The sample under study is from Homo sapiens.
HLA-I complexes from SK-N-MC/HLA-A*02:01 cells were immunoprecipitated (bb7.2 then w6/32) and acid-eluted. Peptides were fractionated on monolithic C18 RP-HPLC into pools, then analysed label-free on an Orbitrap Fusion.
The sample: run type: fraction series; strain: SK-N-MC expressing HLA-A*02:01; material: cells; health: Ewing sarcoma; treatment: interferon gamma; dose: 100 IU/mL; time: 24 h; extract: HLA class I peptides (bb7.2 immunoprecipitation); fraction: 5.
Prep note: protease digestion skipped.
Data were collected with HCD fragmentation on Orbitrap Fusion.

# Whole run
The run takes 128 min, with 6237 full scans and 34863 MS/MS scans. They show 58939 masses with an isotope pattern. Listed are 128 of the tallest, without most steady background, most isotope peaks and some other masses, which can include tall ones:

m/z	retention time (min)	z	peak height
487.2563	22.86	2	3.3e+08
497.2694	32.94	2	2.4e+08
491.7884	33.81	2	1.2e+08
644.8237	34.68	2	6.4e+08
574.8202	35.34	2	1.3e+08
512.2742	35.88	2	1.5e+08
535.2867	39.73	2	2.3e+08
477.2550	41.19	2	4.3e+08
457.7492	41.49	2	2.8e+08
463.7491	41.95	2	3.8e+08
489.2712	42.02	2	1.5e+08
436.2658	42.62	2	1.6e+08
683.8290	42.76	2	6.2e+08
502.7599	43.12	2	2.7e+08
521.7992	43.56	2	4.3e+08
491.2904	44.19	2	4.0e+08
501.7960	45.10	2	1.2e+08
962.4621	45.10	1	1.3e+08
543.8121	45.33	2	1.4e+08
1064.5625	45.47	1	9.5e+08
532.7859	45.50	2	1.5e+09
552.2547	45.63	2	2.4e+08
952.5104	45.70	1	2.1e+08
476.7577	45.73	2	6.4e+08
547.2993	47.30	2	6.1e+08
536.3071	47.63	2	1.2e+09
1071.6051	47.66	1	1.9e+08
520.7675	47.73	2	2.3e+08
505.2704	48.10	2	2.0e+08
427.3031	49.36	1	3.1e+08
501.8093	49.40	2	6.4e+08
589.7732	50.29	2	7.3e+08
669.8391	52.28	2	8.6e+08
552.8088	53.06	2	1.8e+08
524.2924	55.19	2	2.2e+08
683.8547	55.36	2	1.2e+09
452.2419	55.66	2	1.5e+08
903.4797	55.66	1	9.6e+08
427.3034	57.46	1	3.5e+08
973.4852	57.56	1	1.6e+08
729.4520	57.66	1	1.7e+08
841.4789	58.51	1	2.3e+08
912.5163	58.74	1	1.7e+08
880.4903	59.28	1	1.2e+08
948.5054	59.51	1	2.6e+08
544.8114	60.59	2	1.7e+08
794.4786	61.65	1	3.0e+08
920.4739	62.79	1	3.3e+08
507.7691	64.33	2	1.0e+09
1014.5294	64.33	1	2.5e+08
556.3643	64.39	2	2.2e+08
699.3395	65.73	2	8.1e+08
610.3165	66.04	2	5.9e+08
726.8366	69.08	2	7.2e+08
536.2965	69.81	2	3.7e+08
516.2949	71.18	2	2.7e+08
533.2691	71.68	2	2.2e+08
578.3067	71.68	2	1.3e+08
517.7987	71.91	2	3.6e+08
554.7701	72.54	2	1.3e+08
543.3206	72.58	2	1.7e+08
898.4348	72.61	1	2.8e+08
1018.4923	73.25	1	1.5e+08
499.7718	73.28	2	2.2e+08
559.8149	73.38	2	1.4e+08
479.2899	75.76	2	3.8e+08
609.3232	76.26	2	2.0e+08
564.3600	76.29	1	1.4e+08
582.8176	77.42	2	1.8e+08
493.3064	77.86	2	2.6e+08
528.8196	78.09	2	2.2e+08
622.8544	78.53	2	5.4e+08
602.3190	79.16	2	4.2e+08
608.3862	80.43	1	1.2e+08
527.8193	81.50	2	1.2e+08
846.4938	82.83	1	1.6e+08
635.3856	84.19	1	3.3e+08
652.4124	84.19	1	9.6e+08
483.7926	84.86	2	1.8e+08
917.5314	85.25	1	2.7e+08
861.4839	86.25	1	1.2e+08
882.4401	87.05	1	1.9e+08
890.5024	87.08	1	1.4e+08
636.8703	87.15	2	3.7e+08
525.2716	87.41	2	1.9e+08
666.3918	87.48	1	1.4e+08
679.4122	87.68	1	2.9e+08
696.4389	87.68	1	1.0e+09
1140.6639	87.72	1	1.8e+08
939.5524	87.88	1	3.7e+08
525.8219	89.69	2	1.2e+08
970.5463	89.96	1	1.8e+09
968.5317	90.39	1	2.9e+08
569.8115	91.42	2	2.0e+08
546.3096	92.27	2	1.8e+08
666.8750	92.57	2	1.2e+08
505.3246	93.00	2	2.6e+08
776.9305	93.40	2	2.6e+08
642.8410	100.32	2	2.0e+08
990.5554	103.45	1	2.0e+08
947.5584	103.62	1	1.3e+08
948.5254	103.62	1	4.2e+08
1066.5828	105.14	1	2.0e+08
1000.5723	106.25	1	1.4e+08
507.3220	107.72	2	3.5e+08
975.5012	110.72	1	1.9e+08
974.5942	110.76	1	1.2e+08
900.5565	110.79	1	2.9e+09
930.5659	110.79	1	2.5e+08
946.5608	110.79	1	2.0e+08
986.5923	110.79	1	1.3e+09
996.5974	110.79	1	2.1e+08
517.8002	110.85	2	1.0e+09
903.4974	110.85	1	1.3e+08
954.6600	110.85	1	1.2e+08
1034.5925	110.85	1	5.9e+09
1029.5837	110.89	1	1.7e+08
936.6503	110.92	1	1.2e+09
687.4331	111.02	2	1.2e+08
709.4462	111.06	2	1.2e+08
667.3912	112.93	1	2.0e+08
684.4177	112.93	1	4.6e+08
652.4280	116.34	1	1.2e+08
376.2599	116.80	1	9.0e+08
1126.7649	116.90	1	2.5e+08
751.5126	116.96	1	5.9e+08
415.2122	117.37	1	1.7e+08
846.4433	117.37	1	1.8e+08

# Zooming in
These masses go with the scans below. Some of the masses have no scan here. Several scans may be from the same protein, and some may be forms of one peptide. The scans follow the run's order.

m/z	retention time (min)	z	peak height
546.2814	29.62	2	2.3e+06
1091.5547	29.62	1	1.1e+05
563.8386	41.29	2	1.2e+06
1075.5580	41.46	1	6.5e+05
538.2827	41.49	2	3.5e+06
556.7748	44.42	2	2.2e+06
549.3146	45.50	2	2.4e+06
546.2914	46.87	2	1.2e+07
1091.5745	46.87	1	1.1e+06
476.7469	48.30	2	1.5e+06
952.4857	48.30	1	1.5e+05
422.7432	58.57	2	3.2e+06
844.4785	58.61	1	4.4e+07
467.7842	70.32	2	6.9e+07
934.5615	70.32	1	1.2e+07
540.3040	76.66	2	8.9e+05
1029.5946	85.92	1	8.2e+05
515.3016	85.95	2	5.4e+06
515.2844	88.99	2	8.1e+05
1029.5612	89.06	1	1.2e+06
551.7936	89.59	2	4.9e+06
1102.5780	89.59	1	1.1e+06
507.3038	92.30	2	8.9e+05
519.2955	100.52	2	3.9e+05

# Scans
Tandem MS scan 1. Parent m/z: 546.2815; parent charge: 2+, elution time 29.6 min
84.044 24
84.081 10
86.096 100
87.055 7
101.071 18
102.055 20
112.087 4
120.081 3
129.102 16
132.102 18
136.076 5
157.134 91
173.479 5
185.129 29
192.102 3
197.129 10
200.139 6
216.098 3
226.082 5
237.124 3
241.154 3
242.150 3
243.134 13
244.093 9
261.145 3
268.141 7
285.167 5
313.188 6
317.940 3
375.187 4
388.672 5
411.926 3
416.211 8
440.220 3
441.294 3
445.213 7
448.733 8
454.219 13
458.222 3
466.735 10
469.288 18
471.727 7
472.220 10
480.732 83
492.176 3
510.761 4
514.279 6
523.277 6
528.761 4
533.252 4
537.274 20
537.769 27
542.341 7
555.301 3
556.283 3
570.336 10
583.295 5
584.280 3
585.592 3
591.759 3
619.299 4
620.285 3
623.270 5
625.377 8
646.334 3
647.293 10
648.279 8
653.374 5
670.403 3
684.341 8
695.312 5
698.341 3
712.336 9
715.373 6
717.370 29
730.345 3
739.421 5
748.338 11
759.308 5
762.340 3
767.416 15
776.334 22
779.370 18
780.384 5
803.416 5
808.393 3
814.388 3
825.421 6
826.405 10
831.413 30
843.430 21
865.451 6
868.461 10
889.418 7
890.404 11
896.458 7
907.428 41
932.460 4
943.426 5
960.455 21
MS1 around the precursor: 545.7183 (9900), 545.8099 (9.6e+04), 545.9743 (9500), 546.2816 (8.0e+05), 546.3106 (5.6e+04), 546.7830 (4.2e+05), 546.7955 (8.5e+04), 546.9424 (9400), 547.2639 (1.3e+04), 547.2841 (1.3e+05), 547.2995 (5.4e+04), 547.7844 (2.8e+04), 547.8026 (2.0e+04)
Peptide candidates:
* ALQRTM(ox)NEI 99%
Protein: Clustered mitochondria protein homolog (CLUH, O75153)
Peak assignments: 84.044 -> Imm-E-H2O, 86.096 -> Imm-L/I, 87.055 -> Imm-N, 101.071 -> Imm-Q, 102.055 -> Imm-E, 112.087 -> Imm-R-NH3, 132.102 -> y1, 157.134 -> a2, 185.129 -> b2, 216.098 -> internal NE-CO, 226.082 -> internal NE-H2O, 242.150 -> internal LQ, 243.134 -> y2-H2O, 244.093 -> internal NE, 261.145 -> y2, 285.167 -> internal QR, 313.188 -> b3, 375.187 -> y3, 416.211 -> b7(2+), 441.294 -> a4, 445.213 -> y7-H2O(2+), 454.219 -> y7(2+), 458.222 -> y4-CH4SO, 469.288 -> b4, 471.727 -> b8-H2O(2+), 472.220 -> b8-NH3(2+), 480.732 -> b8(2+), 492.176 -> internal TM(ox)NE, 510.761 -> y8(2+), 514.279 -> p-CH4SO(2+), 533.252 -> internal QRTM(ox), 537.274 -> p-H2O(2+), 537.769 -> p-NH3(2+), 542.341 -> a5, 570.336 -> b5, 623.270 -> y5, 653.374 -> b6-CH4SO, 715.373 -> y6-CH4SO, 717.370 -> b6, 762.340 -> y6-NH3, 767.416 -> b7-CH4SO, 779.370 -> y6, 803.416 -> a7, 814.388 -> b7-NH3, 831.413 -> b7, 843.430 -> y7-CH4SO, 889.418 -> y7-H2O, 890.404 -> y7-NH3, 896.458 -> b8-CH4SO, 907.428 -> y7, 932.460 -> a8, 943.426 -> b8-NH3, 960.455 -> b8

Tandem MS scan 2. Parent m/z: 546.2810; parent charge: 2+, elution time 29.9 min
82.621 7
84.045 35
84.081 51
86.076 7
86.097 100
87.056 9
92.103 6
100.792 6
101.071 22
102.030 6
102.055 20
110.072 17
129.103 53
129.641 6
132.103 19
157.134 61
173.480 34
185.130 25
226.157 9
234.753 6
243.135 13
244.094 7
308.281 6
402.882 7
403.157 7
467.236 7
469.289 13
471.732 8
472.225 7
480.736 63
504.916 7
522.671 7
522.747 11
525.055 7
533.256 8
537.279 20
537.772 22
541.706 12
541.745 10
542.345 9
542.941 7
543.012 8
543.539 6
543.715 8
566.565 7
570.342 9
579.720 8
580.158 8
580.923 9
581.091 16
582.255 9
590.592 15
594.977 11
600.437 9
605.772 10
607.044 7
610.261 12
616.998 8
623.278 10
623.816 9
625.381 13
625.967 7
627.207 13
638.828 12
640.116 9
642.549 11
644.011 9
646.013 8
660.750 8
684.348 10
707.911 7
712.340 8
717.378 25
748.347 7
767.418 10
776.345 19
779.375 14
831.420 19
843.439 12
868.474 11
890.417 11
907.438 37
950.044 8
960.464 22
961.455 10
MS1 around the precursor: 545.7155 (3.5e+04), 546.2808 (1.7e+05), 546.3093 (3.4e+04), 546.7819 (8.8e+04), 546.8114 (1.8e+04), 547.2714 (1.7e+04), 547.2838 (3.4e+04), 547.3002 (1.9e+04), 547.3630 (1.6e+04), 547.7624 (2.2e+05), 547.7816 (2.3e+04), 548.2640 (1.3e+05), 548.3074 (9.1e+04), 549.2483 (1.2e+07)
Same precursor as scan 1 and at about the same time. Recurring here: scan 1's b6, b7, b8, b8(2+), y1, y5, y6 and y7.
Peptide candidates:
* ALQRTM(ox)NEI 99%
Protein: Clustered mitochondria protein homolog (CLUH, O75153)
Peak assignments: 84.045 -> Imm-E-H2O, 86.097 -> Imm-L/I, 87.056 -> Imm-N, 101.071 -> Imm-Q, 102.055 -> Imm-E, 132.103 -> y1, 157.134 -> a2, 185.130 -> b2, 243.135 -> y2-H2O, 469.289 -> b4, 471.732 -> b8-H2O(2+), 472.225 -> b8-NH3(2+), 480.736 -> b8(2+), 533.256 -> internal QRTM(ox), 537.279 -> p-H2O(2+), 537.772 -> p-NH3(2+), 542.345 -> a5, 570.342 -> b5, 623.278 -> y5, 717.378 -> b6, 767.418 -> b7-CH4SO, 779.375 -> y6, 831.420 -> b7, 843.439 -> y7-CH4SO, 890.417 -> y7-NH3, 907.438 -> y7, 960.464 -> b8

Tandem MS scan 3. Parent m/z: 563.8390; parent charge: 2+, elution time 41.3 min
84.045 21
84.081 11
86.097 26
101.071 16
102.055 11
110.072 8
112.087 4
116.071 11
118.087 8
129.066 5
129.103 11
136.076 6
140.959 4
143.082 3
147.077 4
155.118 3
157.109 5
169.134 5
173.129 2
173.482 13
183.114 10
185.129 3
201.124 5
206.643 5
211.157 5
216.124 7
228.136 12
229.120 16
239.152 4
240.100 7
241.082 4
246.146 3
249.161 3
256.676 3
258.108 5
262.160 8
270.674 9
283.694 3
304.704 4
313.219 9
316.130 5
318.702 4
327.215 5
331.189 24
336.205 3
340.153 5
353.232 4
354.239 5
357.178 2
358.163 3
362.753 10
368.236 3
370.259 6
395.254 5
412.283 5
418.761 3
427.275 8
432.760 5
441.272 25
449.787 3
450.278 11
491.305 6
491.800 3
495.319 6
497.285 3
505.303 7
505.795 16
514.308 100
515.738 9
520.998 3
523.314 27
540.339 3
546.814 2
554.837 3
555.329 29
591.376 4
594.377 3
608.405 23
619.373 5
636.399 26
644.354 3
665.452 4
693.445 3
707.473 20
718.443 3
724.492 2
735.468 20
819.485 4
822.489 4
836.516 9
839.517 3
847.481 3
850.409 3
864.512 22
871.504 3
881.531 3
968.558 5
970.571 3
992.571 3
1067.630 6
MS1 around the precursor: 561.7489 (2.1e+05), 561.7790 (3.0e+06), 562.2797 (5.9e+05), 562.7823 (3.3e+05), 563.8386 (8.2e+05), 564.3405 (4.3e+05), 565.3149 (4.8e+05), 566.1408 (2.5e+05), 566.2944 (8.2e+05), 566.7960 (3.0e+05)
Peptide candidates: no reliable match

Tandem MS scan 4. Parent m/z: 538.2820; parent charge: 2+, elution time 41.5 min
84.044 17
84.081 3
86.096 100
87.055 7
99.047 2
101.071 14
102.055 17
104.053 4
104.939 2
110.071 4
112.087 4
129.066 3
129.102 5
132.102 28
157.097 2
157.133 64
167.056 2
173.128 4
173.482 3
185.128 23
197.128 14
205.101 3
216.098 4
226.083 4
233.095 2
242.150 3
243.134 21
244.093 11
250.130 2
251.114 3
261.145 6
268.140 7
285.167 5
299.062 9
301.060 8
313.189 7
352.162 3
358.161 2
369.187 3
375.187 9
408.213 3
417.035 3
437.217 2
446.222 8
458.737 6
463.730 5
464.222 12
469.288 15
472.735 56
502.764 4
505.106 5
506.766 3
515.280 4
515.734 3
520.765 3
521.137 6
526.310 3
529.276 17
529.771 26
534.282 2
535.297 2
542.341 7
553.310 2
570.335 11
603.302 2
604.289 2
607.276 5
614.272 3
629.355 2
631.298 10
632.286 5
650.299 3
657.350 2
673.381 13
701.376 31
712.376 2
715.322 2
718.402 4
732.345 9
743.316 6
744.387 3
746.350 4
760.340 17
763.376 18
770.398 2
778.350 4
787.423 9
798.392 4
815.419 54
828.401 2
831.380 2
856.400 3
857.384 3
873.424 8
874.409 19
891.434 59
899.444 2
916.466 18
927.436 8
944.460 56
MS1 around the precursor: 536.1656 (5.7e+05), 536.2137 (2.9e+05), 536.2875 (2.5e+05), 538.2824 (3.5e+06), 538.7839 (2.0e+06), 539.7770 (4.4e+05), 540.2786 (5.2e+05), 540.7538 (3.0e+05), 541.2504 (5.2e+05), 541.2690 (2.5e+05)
Relative to scan 2, this peptide measures about 16.00 Da lighter. Recurring here: scan 2's b2, b4, b5 and y1. Moved by the same mass, divided by the ion's charge: scan 2's b6 to 701.376, b7 to 815.419, b8 to 944.460, b8(2+) to 472.735, y5 to 607.276.
Peptide candidates:
* ALQRTMNEI 99%
Protein: Clustered mitochondria protein homolog (CLUH, O75153)
Peak assignments: 84.044 -> Imm-E-H2O, 86.096 -> Imm-L/I, 87.055 -> Imm-N, 101.071 -> Imm-Q, 102.055 -> Imm-E, 104.053 -> Imm-M, 112.087 -> Imm-R-NH3, 132.102 -> y1, 157.133 -> a2, 185.128 -> b2, 205.101 -> internal TM-CO, 216.098 -> internal NE-CO, 226.083 -> internal NE-H2O, 233.095 -> internal TM, 242.150 -> internal LQ, 243.134 -> y2-H2O, 244.093 -> internal NE, 261.145 -> y2, 285.167 -> internal QR, 313.189 -> b3, 358.161 -> y3-NH3, 375.187 -> y3, 408.213 -> b7(2+), 437.217 -> y7-H2O(2+), 446.222 -> y7(2+), 463.730 -> b8-H2O(2+), 464.222 -> b8-NH3(2+), 469.288 -> b4, 472.735 -> b8(2+), 502.764 -> y8(2+), 529.276 -> p-H2O(2+), 529.771 -> p-NH3(2+), 542.341 -> a5, 553.310 -> b5-NH3, 570.335 -> b5, 607.276 -> y5, 673.381 -> a6, 701.376 -> b6, 746.350 -> y6-NH3, 763.376 -> y6, 787.423 -> a7, 798.392 -> b7-NH3, 815.419 -> b7, 873.424 -> y7-H2O, 874.409 -> y7-NH3, 891.434 -> y7, 916.466 -> a8, 927.436 -> b8-NH3, 944.460 -> b8

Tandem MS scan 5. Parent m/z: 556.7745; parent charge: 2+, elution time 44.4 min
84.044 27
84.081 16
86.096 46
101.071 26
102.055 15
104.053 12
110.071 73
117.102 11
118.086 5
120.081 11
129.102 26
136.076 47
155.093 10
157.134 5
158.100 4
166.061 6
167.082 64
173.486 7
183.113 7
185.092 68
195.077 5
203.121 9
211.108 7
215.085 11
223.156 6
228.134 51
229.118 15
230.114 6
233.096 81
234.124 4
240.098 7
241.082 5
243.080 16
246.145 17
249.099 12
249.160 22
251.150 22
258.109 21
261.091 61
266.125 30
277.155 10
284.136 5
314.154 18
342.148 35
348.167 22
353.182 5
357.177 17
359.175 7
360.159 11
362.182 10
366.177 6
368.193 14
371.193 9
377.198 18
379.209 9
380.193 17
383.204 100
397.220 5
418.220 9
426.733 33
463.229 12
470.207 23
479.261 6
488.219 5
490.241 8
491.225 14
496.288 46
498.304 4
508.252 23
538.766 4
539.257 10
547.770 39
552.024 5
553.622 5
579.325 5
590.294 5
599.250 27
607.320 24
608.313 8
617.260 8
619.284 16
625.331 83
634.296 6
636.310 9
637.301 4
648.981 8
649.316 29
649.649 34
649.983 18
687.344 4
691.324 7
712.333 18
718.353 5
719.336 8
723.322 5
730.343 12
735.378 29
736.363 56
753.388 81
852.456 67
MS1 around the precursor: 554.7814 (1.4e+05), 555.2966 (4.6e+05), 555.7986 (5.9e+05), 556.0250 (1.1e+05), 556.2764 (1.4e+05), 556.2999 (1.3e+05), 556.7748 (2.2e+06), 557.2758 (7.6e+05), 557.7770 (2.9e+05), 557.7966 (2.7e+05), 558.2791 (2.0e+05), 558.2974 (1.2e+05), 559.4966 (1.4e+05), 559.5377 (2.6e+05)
Peptide candidates:
* EMVQEIHQV 99%
Protein: Clustered mitochondria protein homolog (CLUH, O75153)
Peak assignments: 84.044 -> Imm-E-H2O, 86.096 -> Imm-L/I, 101.071 -> Imm-Q, 102.055 -> a1, 104.053 -> Imm-M, 110.071 -> Imm-H, 118.086 -> y1, 223.156 -> internal IH-CO, 228.134 -> y2-H2O, 229.118 -> y2-NH3, 230.114 -> internal QE-CO, 233.096 -> a2, 240.098 -> internal QE-H2O, 243.080 -> b2-H2O, 246.145 -> y2, 251.150 -> internal IH, 258.109 -> internal QE, 261.091 -> b2, 266.125 -> internal HQ, 342.148 -> b3-H2O, 353.182 -> internal QEI-H2O, 357.177 -> internal VQE, 359.175 -> internal MVQ, 360.159 -> b3, 362.182 -> internal EIH-H2O, 366.177 -> y3-NH3, 368.193 -> y6-H2O(2+), 371.193 -> internal QEI, 377.198 -> y6(2+), 379.209 -> internal IHQ, 380.193 -> internal EIH, 383.204 -> y3, 418.220 -> y7-NH3(2+), 426.733 -> y7(2+), 470.207 -> b4-H2O, 479.261 -> y4-NH3, 488.219 -> b4, 496.288 -> y4, 508.252 -> internal QEIH, 547.770 -> p-H2O(2+), 599.250 -> b5-H2O, 607.320 -> y5-H2O, 617.260 -> b5, 625.331 -> y5, 712.333 -> b6-H2O, 730.343 -> b6, 735.378 -> y6-H2O, 736.363 -> y6-NH3, 753.388 -> y6, 852.456 -> y7

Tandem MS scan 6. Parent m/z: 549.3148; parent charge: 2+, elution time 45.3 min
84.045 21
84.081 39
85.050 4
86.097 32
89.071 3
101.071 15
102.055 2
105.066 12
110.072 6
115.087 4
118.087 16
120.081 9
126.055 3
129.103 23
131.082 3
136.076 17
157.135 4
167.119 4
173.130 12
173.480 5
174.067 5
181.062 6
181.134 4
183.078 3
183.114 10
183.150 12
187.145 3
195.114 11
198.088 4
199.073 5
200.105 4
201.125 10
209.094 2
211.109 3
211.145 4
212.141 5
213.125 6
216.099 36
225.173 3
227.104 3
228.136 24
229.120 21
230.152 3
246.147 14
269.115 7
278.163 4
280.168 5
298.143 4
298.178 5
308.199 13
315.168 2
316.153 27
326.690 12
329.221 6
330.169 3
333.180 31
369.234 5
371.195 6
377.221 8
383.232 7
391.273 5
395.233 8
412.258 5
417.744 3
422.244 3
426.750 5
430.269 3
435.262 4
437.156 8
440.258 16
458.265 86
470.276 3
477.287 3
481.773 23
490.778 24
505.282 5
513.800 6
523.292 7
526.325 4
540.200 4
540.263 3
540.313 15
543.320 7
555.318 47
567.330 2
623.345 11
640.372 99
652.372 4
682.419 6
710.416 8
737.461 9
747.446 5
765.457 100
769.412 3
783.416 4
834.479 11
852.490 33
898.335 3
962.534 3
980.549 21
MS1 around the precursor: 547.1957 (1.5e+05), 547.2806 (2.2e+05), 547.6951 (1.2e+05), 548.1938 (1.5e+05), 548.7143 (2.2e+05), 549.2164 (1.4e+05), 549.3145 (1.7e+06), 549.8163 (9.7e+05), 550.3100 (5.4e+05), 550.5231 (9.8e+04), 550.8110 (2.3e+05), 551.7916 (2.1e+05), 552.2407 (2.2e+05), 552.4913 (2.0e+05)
Peptide candidates:
* KTVEPPISQV 99%
Protein: SR-related and CTD-associated factor 4 (SCAF4, O95104)
Peak assignments: 84.045 -> Imm-E-H2O, 84.081 -> Imm-K-NH3, 86.097 -> Imm-L/I, 101.071 -> Imm-Q, 102.055 -> Imm-E, 118.087 -> y1, 167.119 -> internal PP-CO, 173.130 -> internal TV-CO, 183.114 -> internal TV-H2O, 183.150 -> internal PI-CO, 195.114 -> internal PP, 198.088 -> internal SQ-H2O, 201.125 -> internal TV, 209.094 -> internal EP-H2O, 211.145 -> internal PI, 212.141 -> b2-H2O, 213.125 -> b2-NH3, 216.099 -> internal SQ, 227.104 -> internal EP, 228.136 -> y2-H2O, 229.120 -> y2-NH3, 230.152 -> b2, 246.147 -> y2, 278.163 -> b5(2+), 280.168 -> internal PIS-H2O, 298.178 -> internal PIS, 308.199 -> internal PPI, 315.168 -> y3-H2O, 316.153 -> y3-NH3, 326.690 -> b6(2+), 329.221 -> b3, 330.169 -> internal TVE, 333.180 -> y3, 383.232 -> b7(2+), 395.233 -> internal PPIS, 417.744 -> b8-H2O(2+), 426.750 -> b8(2+), 430.269 -> a4, 440.258 -> b4-H2O, 458.265 -> b4, 481.773 -> b9-H2O(2+), 490.778 -> b9(2+), 523.292 -> internal PPISQ, 540.313 -> p-H2O(2+), 543.320 -> y5, 555.318 -> b5, 623.345 -> y6-NH3, 640.372 -> y6, 652.372 -> b6, 737.461 -> a7, 747.446 -> b7-H2O, 765.457 -> b7, 769.412 -> y7, 834.479 -> b8-H2O, 852.490 -> b8, 962.534 -> b9-H2O, 980.549 -> b9

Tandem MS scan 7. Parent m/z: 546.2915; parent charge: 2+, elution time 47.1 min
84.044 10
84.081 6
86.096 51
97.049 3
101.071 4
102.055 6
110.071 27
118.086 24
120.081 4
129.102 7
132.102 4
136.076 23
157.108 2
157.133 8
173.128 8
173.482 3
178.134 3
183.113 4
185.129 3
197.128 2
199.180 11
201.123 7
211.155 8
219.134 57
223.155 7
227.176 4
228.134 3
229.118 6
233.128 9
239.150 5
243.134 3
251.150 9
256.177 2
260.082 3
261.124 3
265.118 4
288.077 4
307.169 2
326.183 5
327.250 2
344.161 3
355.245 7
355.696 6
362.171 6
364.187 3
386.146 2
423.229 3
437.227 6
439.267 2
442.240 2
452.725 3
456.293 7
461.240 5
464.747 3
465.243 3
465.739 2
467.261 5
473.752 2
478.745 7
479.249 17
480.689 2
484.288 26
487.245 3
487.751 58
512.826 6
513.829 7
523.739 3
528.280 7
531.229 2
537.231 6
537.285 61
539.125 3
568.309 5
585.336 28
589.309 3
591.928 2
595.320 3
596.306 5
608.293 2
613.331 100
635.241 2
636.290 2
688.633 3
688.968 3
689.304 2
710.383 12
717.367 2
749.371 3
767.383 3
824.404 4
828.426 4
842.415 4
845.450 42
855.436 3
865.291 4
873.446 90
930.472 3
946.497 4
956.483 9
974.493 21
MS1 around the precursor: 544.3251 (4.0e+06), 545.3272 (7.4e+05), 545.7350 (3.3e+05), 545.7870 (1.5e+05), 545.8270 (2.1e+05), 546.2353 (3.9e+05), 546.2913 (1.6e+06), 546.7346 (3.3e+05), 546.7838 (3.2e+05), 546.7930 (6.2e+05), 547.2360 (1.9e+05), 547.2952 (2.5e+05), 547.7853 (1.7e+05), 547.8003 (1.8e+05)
Peptide candidates:
* RVVEEPYTV 99%
Protein: Clustered mitochondria protein homolog (CLUH, O75153)
Peak assignments: 84.044 -> Imm-E-H2O, 102.055 -> Imm-E, 118.086 -> y1, 136.076 -> Imm-Y, 201.123 -> y2-H2O, 219.134 -> y2, 229.118 -> internal VE, 233.128 -> internal PY-CO, 239.150 -> b2-NH3, 256.177 -> b2, 261.124 -> internal PY, 265.118 -> internal YT, 307.169 -> b5(2+), 327.250 -> a3, 344.161 -> internal PYT-H2O, 355.245 -> b3, 355.696 -> b6(2+), 362.171 -> internal PYT, 364.187 -> y3-H2O, 437.227 -> b7(2+), 456.293 -> a4, 461.240 -> y4-H2O, 467.261 -> b4-NH3, 478.745 -> b8-H2O(2+), 479.249 -> y4, 484.288 -> b4, 487.751 -> b8(2+), 537.285 -> p-H2O(2+), 585.336 -> a5, 595.320 -> b5-H2O, 596.306 -> b5-NH3, 608.293 -> y5, 613.331 -> b5, 710.383 -> b6, 845.450 -> a7, 855.436 -> b7-H2O, 873.446 -> b7, 946.497 -> a8, 956.483 -> b8-H2O, 974.493 -> b8

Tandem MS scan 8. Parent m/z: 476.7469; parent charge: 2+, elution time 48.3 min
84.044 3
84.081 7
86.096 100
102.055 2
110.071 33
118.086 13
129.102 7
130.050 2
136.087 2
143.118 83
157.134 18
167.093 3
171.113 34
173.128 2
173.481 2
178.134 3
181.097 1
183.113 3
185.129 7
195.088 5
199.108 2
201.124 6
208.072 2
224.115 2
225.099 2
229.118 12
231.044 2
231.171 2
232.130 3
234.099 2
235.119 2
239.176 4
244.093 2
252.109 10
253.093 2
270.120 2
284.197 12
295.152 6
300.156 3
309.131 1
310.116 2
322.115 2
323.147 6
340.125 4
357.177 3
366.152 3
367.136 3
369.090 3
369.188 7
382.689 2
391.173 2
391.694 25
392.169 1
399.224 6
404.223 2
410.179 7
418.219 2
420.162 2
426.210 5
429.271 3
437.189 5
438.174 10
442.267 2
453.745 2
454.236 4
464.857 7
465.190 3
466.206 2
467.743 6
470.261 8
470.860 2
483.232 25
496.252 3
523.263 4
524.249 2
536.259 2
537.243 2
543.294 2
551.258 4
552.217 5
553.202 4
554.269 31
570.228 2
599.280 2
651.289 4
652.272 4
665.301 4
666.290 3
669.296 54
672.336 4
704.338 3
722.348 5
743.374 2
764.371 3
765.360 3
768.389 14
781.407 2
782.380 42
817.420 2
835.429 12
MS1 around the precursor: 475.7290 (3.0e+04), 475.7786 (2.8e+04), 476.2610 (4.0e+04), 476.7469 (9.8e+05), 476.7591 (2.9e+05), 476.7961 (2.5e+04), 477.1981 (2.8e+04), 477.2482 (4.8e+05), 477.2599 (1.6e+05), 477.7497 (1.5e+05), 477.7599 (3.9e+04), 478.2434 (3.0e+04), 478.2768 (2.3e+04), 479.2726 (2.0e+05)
Peptide candidates:
* GILDAGGHNV 99%
Protein: 26S proteasome non-ATPase regulatory subunit 1 (PSMD1, Q99460)
Peak assignments: 86.096 -> Imm-L/I, 110.071 -> Imm-H, 118.086 -> y1, 143.118 -> a2, 167.093 -> internal GH-CO, 171.113 -> b2, 195.088 -> internal GH, 201.124 -> internal LD-CO, 224.115 -> internal HN-CO, 229.118 -> internal LD, 232.130 -> y2, 244.093 -> internal DAG, 252.109 -> internal HN, 284.197 -> b3, 309.131 -> internal GHN, 323.147 -> internal AGGH, 357.177 -> internal LDAG, 366.152 -> internal GGHN, 369.188 -> y3, 382.689 -> y8-H2O(2+), 391.694 -> y8(2+), 399.224 -> b4, 426.210 -> y4, 442.267 -> a5, 466.206 -> y5-NH3, 467.743 -> p-H2O(2+), 470.261 -> b5, 483.232 -> y5, 537.243 -> y6-NH3, 554.269 -> y6, 651.289 -> y7-H2O, 652.272 -> y7-NH3, 669.296 -> y7, 764.371 -> y8-H2O, 765.360 -> y8-NH3, 782.380 -> y8
Probable second peptide in the scan: ALDSHPTIV/2 at m/z 476.76, with 185.129 -> b2, 231.171 -> y2, 300.156 -> b3, 429.271 -> y4, 524.249 -> b5, 722.348 -> b7, 768.389 -> y7, 835.429 -> b8

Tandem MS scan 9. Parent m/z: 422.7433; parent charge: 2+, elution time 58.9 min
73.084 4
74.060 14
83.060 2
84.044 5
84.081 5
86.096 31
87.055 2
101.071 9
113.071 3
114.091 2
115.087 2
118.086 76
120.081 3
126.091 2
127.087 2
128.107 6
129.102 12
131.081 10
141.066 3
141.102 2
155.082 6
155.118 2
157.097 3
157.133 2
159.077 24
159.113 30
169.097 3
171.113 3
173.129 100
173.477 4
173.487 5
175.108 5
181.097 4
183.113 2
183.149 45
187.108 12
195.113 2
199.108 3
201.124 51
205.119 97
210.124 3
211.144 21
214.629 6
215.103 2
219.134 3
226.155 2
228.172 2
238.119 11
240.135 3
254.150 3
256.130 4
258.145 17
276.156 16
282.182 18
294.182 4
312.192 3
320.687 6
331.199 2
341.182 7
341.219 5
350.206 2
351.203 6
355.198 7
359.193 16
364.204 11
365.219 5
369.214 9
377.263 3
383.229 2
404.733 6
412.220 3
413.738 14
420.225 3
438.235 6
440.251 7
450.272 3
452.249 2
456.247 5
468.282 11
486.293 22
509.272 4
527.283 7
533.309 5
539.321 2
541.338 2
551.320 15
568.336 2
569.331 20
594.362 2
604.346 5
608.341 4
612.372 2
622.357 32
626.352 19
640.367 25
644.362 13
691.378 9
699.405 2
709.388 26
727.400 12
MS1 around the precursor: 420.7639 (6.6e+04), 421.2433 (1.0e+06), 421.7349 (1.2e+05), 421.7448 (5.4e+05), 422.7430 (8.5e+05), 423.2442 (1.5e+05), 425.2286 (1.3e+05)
Peptide candidates:
* TVGTPIASV 99%
Protein: 26S proteasome non-ATPase regulatory subunit 1 (PSMD1, Q99460)
Peak assignments: 74.060 -> a1, 86.096 -> Imm-L/I, 118.086 -> y1, 129.102 -> internal VG-CO, 131.081 -> internal GT-CO, 141.066 -> internal GT-H2O, 157.097 -> internal VG, 159.077 -> internal GT, 171.113 -> internal TP-CO, 173.129 -> a2, 181.097 -> internal TP-H2O, 183.113 -> b2-H2O, 183.149 -> internal PI-CO, 187.108 -> y2-H2O, 199.108 -> internal TP, 201.124 -> b2, 205.119 -> y2, 211.144 -> internal PI, 238.119 -> internal GTP-H2O, 240.135 -> b3-H2O, 256.130 -> internal GTP, 258.145 -> b3, 276.156 -> y3, 282.182 -> internal PIA, 294.182 -> internal TPI-H2O, 312.192 -> internal TPI, 331.199 -> a4, 341.182 -> b4-H2O, 355.198 -> internal VGTP, 359.193 -> b4, 369.214 -> internal GTPI, 383.229 -> internal TPIA, 413.738 -> p-H2O(2+), 438.235 -> b5-H2O, 456.247 -> b5, 468.282 -> y5-H2O, 486.293 -> y5, 541.338 -> a6, 551.320 -> b6-H2O, 569.331 -> b6, 612.372 -> a7, 622.357 -> b7-H2O, 626.352 -> y7-H2O, 640.367 -> b7, 644.362 -> y7, 699.405 -> a8, 709.388 -> b8-H2O, 727.400 -> b8

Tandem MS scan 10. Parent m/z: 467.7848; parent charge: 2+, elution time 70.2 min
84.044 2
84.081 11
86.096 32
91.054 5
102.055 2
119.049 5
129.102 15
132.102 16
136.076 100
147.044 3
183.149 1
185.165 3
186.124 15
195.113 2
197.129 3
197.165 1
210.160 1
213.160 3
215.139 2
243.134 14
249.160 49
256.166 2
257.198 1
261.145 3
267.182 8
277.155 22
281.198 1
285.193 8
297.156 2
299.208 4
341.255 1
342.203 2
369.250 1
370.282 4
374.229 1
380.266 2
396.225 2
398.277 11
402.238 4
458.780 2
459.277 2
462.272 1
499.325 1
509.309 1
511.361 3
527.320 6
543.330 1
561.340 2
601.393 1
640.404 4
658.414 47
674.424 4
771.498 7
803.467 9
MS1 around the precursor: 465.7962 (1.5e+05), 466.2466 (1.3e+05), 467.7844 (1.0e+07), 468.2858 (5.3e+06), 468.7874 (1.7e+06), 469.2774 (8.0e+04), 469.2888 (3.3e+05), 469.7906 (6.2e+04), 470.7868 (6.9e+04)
Peptide candidates:
* YLGKVLEL 99%
Protein: Clustered mitochondria protein homolog (CLUH, O75153)
Peak assignments: 84.044 -> Imm-E-H2O, 84.081 -> Imm-K-NH3, 86.096 -> Imm-L/I, 102.055 -> Imm-E, 132.102 -> y1, 136.076 -> Imm-Y, 185.165 -> internal VL-CO, 186.124 -> internal GK, 213.160 -> internal VL, 243.134 -> y2-H2O, 249.160 -> a2, 261.145 -> y2, 277.155 -> b2, 285.193 -> internal GKV, 299.208 -> internal LGK, 341.255 -> internal KVL, 342.203 -> internal VLE, 374.229 -> y3, 398.277 -> internal LGKV, 402.238 -> b7(2+), 458.780 -> p-H2O(2+), 459.277 -> p-H2O(2+) iso1, 462.272 -> b4, 543.330 -> b5-H2O, 561.340 -> b5, 601.393 -> y5, 640.404 -> y6-H2O, 658.414 -> y6, 674.424 -> b6, 771.498 -> y7, 803.467 -> b7

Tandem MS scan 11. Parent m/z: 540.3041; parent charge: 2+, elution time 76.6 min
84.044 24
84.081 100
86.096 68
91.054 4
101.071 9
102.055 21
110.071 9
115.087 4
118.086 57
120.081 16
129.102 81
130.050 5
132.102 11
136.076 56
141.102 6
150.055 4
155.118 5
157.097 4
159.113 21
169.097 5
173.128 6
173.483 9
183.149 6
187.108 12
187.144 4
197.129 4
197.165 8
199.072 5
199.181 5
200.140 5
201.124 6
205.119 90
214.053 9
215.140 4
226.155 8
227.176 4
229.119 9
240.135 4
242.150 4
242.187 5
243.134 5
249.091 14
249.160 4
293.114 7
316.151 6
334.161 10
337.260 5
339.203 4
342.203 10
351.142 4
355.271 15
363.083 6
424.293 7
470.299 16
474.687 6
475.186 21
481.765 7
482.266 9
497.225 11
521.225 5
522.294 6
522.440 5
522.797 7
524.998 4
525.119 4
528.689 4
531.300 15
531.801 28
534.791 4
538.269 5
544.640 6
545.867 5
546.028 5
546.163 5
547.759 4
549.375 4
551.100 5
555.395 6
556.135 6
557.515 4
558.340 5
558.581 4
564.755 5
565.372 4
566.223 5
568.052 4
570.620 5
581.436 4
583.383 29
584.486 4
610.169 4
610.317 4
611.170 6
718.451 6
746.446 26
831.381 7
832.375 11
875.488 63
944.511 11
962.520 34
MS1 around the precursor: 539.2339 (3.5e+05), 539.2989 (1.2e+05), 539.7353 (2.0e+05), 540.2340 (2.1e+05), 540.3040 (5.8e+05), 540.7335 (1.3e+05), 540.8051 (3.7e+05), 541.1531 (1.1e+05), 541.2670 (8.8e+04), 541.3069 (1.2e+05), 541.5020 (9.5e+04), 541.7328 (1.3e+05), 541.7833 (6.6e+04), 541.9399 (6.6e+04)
Peptide candidates:
* KLLDLYESV 99%
Protein: Superkiller complex protein 3 (SKIC3, Q6PGP7)
Peak assignments: 84.044 -> Imm-E-H2O, 84.081 -> Imm-K-NH3, 86.096 -> Imm-L/I, 102.055 -> Imm-E, 118.086 -> y1, 136.076 -> Imm-Y, 187.108 -> y2-H2O, 199.181 -> internal LL-CO, 201.124 -> internal LD-CO, 205.119 -> y2, 227.176 -> internal LL, 229.119 -> internal LD, 242.187 -> b2, 293.114 -> internal YE, 316.151 -> y3-H2O, 334.161 -> y3, 337.260 -> b3-H2O, 342.203 -> internal LLD, 355.271 -> b3, 470.299 -> b4, 481.765 -> b8(2+), 497.225 -> y4, 521.225 -> internal DLYE, 531.300 -> p-H2O(2+), 565.372 -> b5-H2O, 583.383 -> b5, 718.451 -> a6, 746.446 -> b6, 875.488 -> b7, 944.511 -> b8-H2O, 962.520 -> b8

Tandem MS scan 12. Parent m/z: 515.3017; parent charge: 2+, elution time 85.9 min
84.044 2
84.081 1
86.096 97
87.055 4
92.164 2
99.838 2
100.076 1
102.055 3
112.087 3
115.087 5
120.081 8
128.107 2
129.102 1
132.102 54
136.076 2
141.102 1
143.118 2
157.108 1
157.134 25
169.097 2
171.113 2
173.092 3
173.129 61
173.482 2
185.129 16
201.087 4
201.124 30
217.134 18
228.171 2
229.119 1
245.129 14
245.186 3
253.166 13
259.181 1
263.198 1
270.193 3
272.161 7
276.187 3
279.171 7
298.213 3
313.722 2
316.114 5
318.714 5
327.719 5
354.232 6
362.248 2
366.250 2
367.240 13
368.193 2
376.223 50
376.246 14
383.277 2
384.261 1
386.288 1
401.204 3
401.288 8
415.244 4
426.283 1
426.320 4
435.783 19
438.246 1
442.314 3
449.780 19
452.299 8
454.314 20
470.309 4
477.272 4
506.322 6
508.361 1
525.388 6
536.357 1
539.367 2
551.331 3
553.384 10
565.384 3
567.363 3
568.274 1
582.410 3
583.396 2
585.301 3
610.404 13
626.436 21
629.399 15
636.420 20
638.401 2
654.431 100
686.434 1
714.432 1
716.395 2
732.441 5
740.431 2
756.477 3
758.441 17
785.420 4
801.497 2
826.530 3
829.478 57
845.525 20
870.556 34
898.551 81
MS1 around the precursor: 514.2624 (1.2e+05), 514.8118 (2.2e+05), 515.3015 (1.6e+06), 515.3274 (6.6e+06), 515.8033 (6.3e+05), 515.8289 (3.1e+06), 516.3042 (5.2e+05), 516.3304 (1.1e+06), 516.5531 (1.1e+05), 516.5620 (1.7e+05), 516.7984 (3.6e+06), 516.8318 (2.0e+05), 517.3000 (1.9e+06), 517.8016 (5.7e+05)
Peptide candidates:
* SLAEDLRLL 90%
Protein: Protocadherin-20 (PCDH20, Q8N6Y1)
Peak assignments: 84.044 -> Imm-E-H2O, 86.096 -> Imm-L/I, 102.055 -> Imm-E, 112.087 -> Imm-R-NH3, 132.102 -> y1, 173.129 -> a2, 201.124 -> b2, 245.186 -> y2, 272.161 -> b3, 316.114 -> internal AED, 383.277 -> y3-H2O, 384.261 -> y3-NH3, 401.204 -> b4, 401.288 -> y3, 415.244 -> y7(2+), 629.399 -> y5, 740.431 -> y6-H2O, 758.441 -> y6, 785.420 -> b7, 829.478 -> y7

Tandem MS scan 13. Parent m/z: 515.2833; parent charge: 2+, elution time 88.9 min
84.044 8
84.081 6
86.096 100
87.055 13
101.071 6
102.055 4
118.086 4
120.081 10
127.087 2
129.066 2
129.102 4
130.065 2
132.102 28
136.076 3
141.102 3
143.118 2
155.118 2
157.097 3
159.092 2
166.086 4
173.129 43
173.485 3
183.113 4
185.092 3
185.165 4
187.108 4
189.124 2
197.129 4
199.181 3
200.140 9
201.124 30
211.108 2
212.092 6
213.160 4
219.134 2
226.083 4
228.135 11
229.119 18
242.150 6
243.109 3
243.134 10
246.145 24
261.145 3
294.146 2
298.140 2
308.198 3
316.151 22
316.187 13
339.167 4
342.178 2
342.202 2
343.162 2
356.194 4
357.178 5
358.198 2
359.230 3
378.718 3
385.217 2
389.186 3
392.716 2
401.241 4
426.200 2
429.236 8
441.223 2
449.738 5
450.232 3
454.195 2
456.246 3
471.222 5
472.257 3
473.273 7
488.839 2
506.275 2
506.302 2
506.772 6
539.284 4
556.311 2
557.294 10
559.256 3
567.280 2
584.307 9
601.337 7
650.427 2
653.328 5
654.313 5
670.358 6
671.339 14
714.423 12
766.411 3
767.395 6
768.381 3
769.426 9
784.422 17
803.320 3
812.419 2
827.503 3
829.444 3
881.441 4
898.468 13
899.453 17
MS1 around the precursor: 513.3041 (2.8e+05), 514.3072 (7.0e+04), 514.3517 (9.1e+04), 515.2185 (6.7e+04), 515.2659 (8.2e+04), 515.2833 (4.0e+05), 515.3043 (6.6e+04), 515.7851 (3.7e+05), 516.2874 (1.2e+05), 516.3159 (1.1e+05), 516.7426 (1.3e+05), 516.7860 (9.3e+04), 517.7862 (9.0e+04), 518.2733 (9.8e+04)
Peptide candidates:
* SLDLQNINL 99%
Protein: Voltage-dependent T-type calcium channel subunit alpha-1I (CACNA1I, Q9P0X4)
Peak assignments: 84.044 -> Imm-Q-NH3, 86.096 -> Imm-L/I, 87.055 -> Imm-N, 101.071 -> Imm-Q, 132.102 -> y1, 173.129 -> a2, 183.113 -> b2-H2O, 201.124 -> b2, 228.135 -> y2-H2O, 229.119 -> y2-NH3, 242.150 -> internal LQ, 243.109 -> internal QN, 246.145 -> y2, 298.140 -> b3-H2O, 316.151 -> b3, 342.178 -> internal NIN, 342.202 -> y3-NH3, 356.194 -> internal LQN, 357.178 -> internal DLQ, 359.230 -> y3, 401.241 -> a4, 429.236 -> b4, 456.246 -> y4-NH3, 471.222 -> internal DLQN, 473.273 -> y4, 506.275 -> p-H2O(2+), 506.772 -> p-NH3(2+), 539.284 -> b5-H2O, 557.294 -> b5, 584.307 -> y5-NH3, 601.337 -> y5, 653.328 -> b6-H2O, 654.313 -> b6-NH3, 671.339 -> b6, 714.423 -> y6, 766.411 -> b7-H2O, 767.395 -> b7-NH3, 784.422 -> b7, 812.419 -> y7-NH3, 829.444 -> y7, 881.441 -> b8-NH3, 898.468 -> b8

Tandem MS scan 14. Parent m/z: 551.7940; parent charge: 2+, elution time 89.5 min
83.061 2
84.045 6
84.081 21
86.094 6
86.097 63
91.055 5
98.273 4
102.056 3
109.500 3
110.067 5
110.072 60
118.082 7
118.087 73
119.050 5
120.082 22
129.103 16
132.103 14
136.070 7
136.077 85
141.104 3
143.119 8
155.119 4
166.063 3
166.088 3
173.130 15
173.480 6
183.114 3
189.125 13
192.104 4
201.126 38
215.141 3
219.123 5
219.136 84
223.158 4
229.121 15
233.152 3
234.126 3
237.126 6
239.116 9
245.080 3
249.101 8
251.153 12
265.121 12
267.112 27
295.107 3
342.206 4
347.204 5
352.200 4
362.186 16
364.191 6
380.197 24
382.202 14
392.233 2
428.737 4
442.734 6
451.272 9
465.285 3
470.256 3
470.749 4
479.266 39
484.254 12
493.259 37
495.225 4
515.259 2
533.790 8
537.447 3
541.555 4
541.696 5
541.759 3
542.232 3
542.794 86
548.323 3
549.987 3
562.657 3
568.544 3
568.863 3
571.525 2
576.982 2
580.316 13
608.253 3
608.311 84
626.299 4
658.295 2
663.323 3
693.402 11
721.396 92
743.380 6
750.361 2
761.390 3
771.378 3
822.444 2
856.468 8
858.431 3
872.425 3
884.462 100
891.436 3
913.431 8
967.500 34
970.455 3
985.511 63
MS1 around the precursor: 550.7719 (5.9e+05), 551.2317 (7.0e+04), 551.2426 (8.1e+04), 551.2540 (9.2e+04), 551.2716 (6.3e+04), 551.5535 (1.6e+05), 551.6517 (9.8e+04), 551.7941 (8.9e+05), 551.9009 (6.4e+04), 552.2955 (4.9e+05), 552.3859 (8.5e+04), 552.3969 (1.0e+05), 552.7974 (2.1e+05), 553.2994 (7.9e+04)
Peptide candidates:
* DLIHEIYTV 99%
Protein: Large ribosomal subunit protein uL30 (RPL7, P18124)
Peak assignments: 84.045 -> Imm-E-H2O, 86.097 -> Imm-L/I, 102.056 -> Imm-E, 110.072 -> Imm-H, 118.087 -> y1, 136.077 -> Imm-Y, 201.126 -> a2, 219.136 -> y2, 223.158 -> internal IH-CO, 229.121 -> b2, 237.126 -> internal YT-CO, 239.116 -> internal HE-CO, 249.101 -> internal HE-H2O, 251.153 -> internal IH, 265.121 -> internal YT, 267.112 -> internal HE, 342.206 -> b3, 352.200 -> b6-H2O(2+), 362.186 -> internal IHE-H2O, 364.191 -> y3-H2O, 380.197 -> internal IHE, 382.202 -> y3, 428.737 -> y7-H2O(2+), 442.734 -> b7(2+), 451.272 -> a4, 479.266 -> b4, 484.254 -> b8-H2O(2+), 493.259 -> b8(2+), 542.794 -> p-H2O(2+), 580.316 -> a5, 608.311 -> b5, 693.402 -> a6, 721.396 -> b6, 743.380 -> y6-H2O, 761.390 -> y6, 856.468 -> y7-H2O, 884.462 -> b7, 967.500 -> b8-H2O, 985.511 -> b8

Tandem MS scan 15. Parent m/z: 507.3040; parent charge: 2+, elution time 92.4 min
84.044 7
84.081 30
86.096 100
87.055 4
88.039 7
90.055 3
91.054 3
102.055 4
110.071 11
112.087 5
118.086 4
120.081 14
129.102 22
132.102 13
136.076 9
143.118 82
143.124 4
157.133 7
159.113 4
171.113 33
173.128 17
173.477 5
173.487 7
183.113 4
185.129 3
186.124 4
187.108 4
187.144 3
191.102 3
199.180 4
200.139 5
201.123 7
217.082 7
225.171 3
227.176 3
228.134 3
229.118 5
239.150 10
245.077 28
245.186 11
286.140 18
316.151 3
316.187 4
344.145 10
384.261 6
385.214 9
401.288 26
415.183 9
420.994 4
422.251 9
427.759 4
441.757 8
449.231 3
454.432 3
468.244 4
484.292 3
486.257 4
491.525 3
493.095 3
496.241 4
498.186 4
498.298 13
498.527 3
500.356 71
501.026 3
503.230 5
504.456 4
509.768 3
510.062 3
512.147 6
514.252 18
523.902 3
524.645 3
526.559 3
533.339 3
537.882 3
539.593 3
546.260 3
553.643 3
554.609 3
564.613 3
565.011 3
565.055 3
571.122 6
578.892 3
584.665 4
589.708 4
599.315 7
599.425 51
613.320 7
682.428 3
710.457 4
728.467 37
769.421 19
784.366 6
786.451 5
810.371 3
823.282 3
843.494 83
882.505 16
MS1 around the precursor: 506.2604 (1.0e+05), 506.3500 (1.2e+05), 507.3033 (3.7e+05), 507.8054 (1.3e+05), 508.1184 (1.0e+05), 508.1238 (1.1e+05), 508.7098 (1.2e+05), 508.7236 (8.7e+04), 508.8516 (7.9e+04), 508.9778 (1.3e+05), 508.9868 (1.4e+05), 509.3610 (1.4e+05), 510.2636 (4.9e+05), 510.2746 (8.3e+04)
Peptide candidates:
* GLDEVVRLL 99%
Protein: Vacuolar protein sorting-associated protein 33B (VPS33B, Q9H267)
Peak assignments: 84.044 -> Imm-E-H2O, 86.096 -> Imm-L/I, 88.039 -> Imm-D, 102.055 -> Imm-E, 112.087 -> Imm-R-NH3, 132.102 -> y1, 143.118 -> a2, 171.113 -> b2, 201.123 -> internal LD-CO, 217.082 -> internal DE-CO, 227.176 -> y2-H2O, 229.118 -> internal LD, 245.077 -> internal DE, 245.186 -> y2, 286.140 -> b3, 344.145 -> internal DEV, 384.261 -> y3-NH3, 385.214 -> b7(2+), 401.288 -> y3, 415.183 -> b4, 422.251 -> y7(2+), 441.757 -> b8(2+), 484.292 -> internal EVVR, 486.257 -> a5, 496.241 -> b5-H2O, 498.298 -> p-H2O(2+), 500.356 -> y4, 514.252 -> b5, 599.425 -> y5, 613.320 -> b6, 710.457 -> y6-H2O, 728.467 -> y6, 769.421 -> b7, 843.494 -> y7, 882.505 -> b8

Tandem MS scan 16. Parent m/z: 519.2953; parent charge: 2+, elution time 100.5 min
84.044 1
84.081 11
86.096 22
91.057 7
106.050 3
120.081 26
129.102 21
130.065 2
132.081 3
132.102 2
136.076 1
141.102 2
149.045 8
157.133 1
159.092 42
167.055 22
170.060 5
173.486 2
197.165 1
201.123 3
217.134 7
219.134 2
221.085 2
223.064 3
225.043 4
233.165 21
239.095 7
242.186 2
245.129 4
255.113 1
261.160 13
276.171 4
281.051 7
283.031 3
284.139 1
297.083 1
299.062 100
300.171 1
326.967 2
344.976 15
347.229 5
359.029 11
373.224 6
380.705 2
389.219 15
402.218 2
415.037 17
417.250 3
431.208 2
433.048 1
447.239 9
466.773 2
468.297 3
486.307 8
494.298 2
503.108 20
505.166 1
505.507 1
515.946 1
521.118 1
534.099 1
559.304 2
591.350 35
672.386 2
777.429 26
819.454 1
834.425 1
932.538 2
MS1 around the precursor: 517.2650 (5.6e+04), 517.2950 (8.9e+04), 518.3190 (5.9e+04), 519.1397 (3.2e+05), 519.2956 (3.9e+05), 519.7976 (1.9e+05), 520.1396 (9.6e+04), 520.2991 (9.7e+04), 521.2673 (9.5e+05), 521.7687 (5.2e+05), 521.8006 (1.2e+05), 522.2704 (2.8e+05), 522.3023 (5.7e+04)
Peptide candidates:
* FLWPFKLS 99%
Protein: Large ribosomal subunit protein uL30 (RPL7, P18124)
Peak assignments: 84.081 -> Imm-K-NH3, 86.096 -> Imm-L/I, 106.050 -> y1, 120.081 -> Imm-F, 159.092 -> Imm-W, 201.123 -> y2-H2O, 217.134 -> internal PF-CO, 219.134 -> y2, 233.165 -> a2, 242.186 -> internal KL, 245.129 -> internal PF, 261.160 -> b2, 276.171 -> internal FK, 284.139 -> internal WP, 300.171 -> internal LW, 347.229 -> y3, 373.224 -> internal PFK, 380.705 -> y6-NH3(2+), 389.219 -> y6(2+), 431.208 -> internal WPF, 447.239 -> b3, 466.773 -> b7(2+), 486.307 -> internal PFKL, 494.298 -> y4, 559.304 -> internal WPFK, 591.350 -> y5, 777.429 -> y6, 819.454 -> b6, 932.538 -> b7

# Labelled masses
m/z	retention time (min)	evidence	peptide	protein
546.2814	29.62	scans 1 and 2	ALQRTM(ox)NEI	CLUH
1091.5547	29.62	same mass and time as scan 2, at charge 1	ALQRTM(ox)NEI	CLUH
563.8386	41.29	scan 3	unlabelled	-
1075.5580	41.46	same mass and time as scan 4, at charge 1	ALQRTMNEI	CLUH
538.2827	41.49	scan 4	ALQRTMNEI	CLUH
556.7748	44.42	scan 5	EMVQEIHQV	CLUH
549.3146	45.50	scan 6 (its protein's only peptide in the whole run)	KTVEPPISQV	SCAF4 (rests on one peptide)
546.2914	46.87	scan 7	RVVEEPYTV	CLUH
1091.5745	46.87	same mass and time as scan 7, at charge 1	RVVEEPYTV	CLUH
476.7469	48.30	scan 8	GILDAGGHNV	PSMD1
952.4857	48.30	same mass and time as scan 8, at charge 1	GILDAGGHNV	PSMD1
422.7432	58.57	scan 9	TVGTPIASV	PSMD1
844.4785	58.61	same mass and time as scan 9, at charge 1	TVGTPIASV	PSMD1
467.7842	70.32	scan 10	YLGKVLEL	CLUH
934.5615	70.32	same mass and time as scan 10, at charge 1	YLGKVLEL	CLUH
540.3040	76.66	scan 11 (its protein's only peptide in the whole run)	KLLDLYESV	SKIC3 (rests on one peptide)
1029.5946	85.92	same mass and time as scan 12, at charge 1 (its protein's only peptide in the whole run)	SLAEDLRLL	PCDH20 (rests on one peptide)
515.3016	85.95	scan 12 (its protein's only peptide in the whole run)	SLAEDLRLL	PCDH20 (rests on one peptide)
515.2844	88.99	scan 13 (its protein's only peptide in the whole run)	SLDLQNINL	CACNA1I (rests on one peptide)
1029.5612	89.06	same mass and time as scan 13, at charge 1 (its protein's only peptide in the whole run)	SLDLQNINL	CACNA1I (rests on one peptide)
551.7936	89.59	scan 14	DLIHEIYTV	RPL7
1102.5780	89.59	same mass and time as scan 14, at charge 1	DLIHEIYTV	RPL7
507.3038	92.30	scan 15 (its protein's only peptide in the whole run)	GLDEVVRLL	VPS33B (rests on one peptide)
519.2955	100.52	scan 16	FLWPFKLS	RPL7

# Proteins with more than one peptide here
- Scans 1, 2, 4, 5, 7 and 10: 4 peptides of Clustered mitochondria protein homolog (CLUH, O75153). These scans cover residues 68-76, 117-125, 788-795 and 1203-1211 of its 1309 residues.
- Scans 8 and 9: 2 peptides of 26S proteasome non-ATPase regulatory subunit 1 (PSMD1, Q99460). These scans cover residues 270-278 and 735-744 of its 953 residues.
- Scans 14 and 16: 2 peptides of Large ribosomal subunit protein uL30 (RPL7, P18124). These scans cover residues 189-197 and 207-214 of its 248 residues.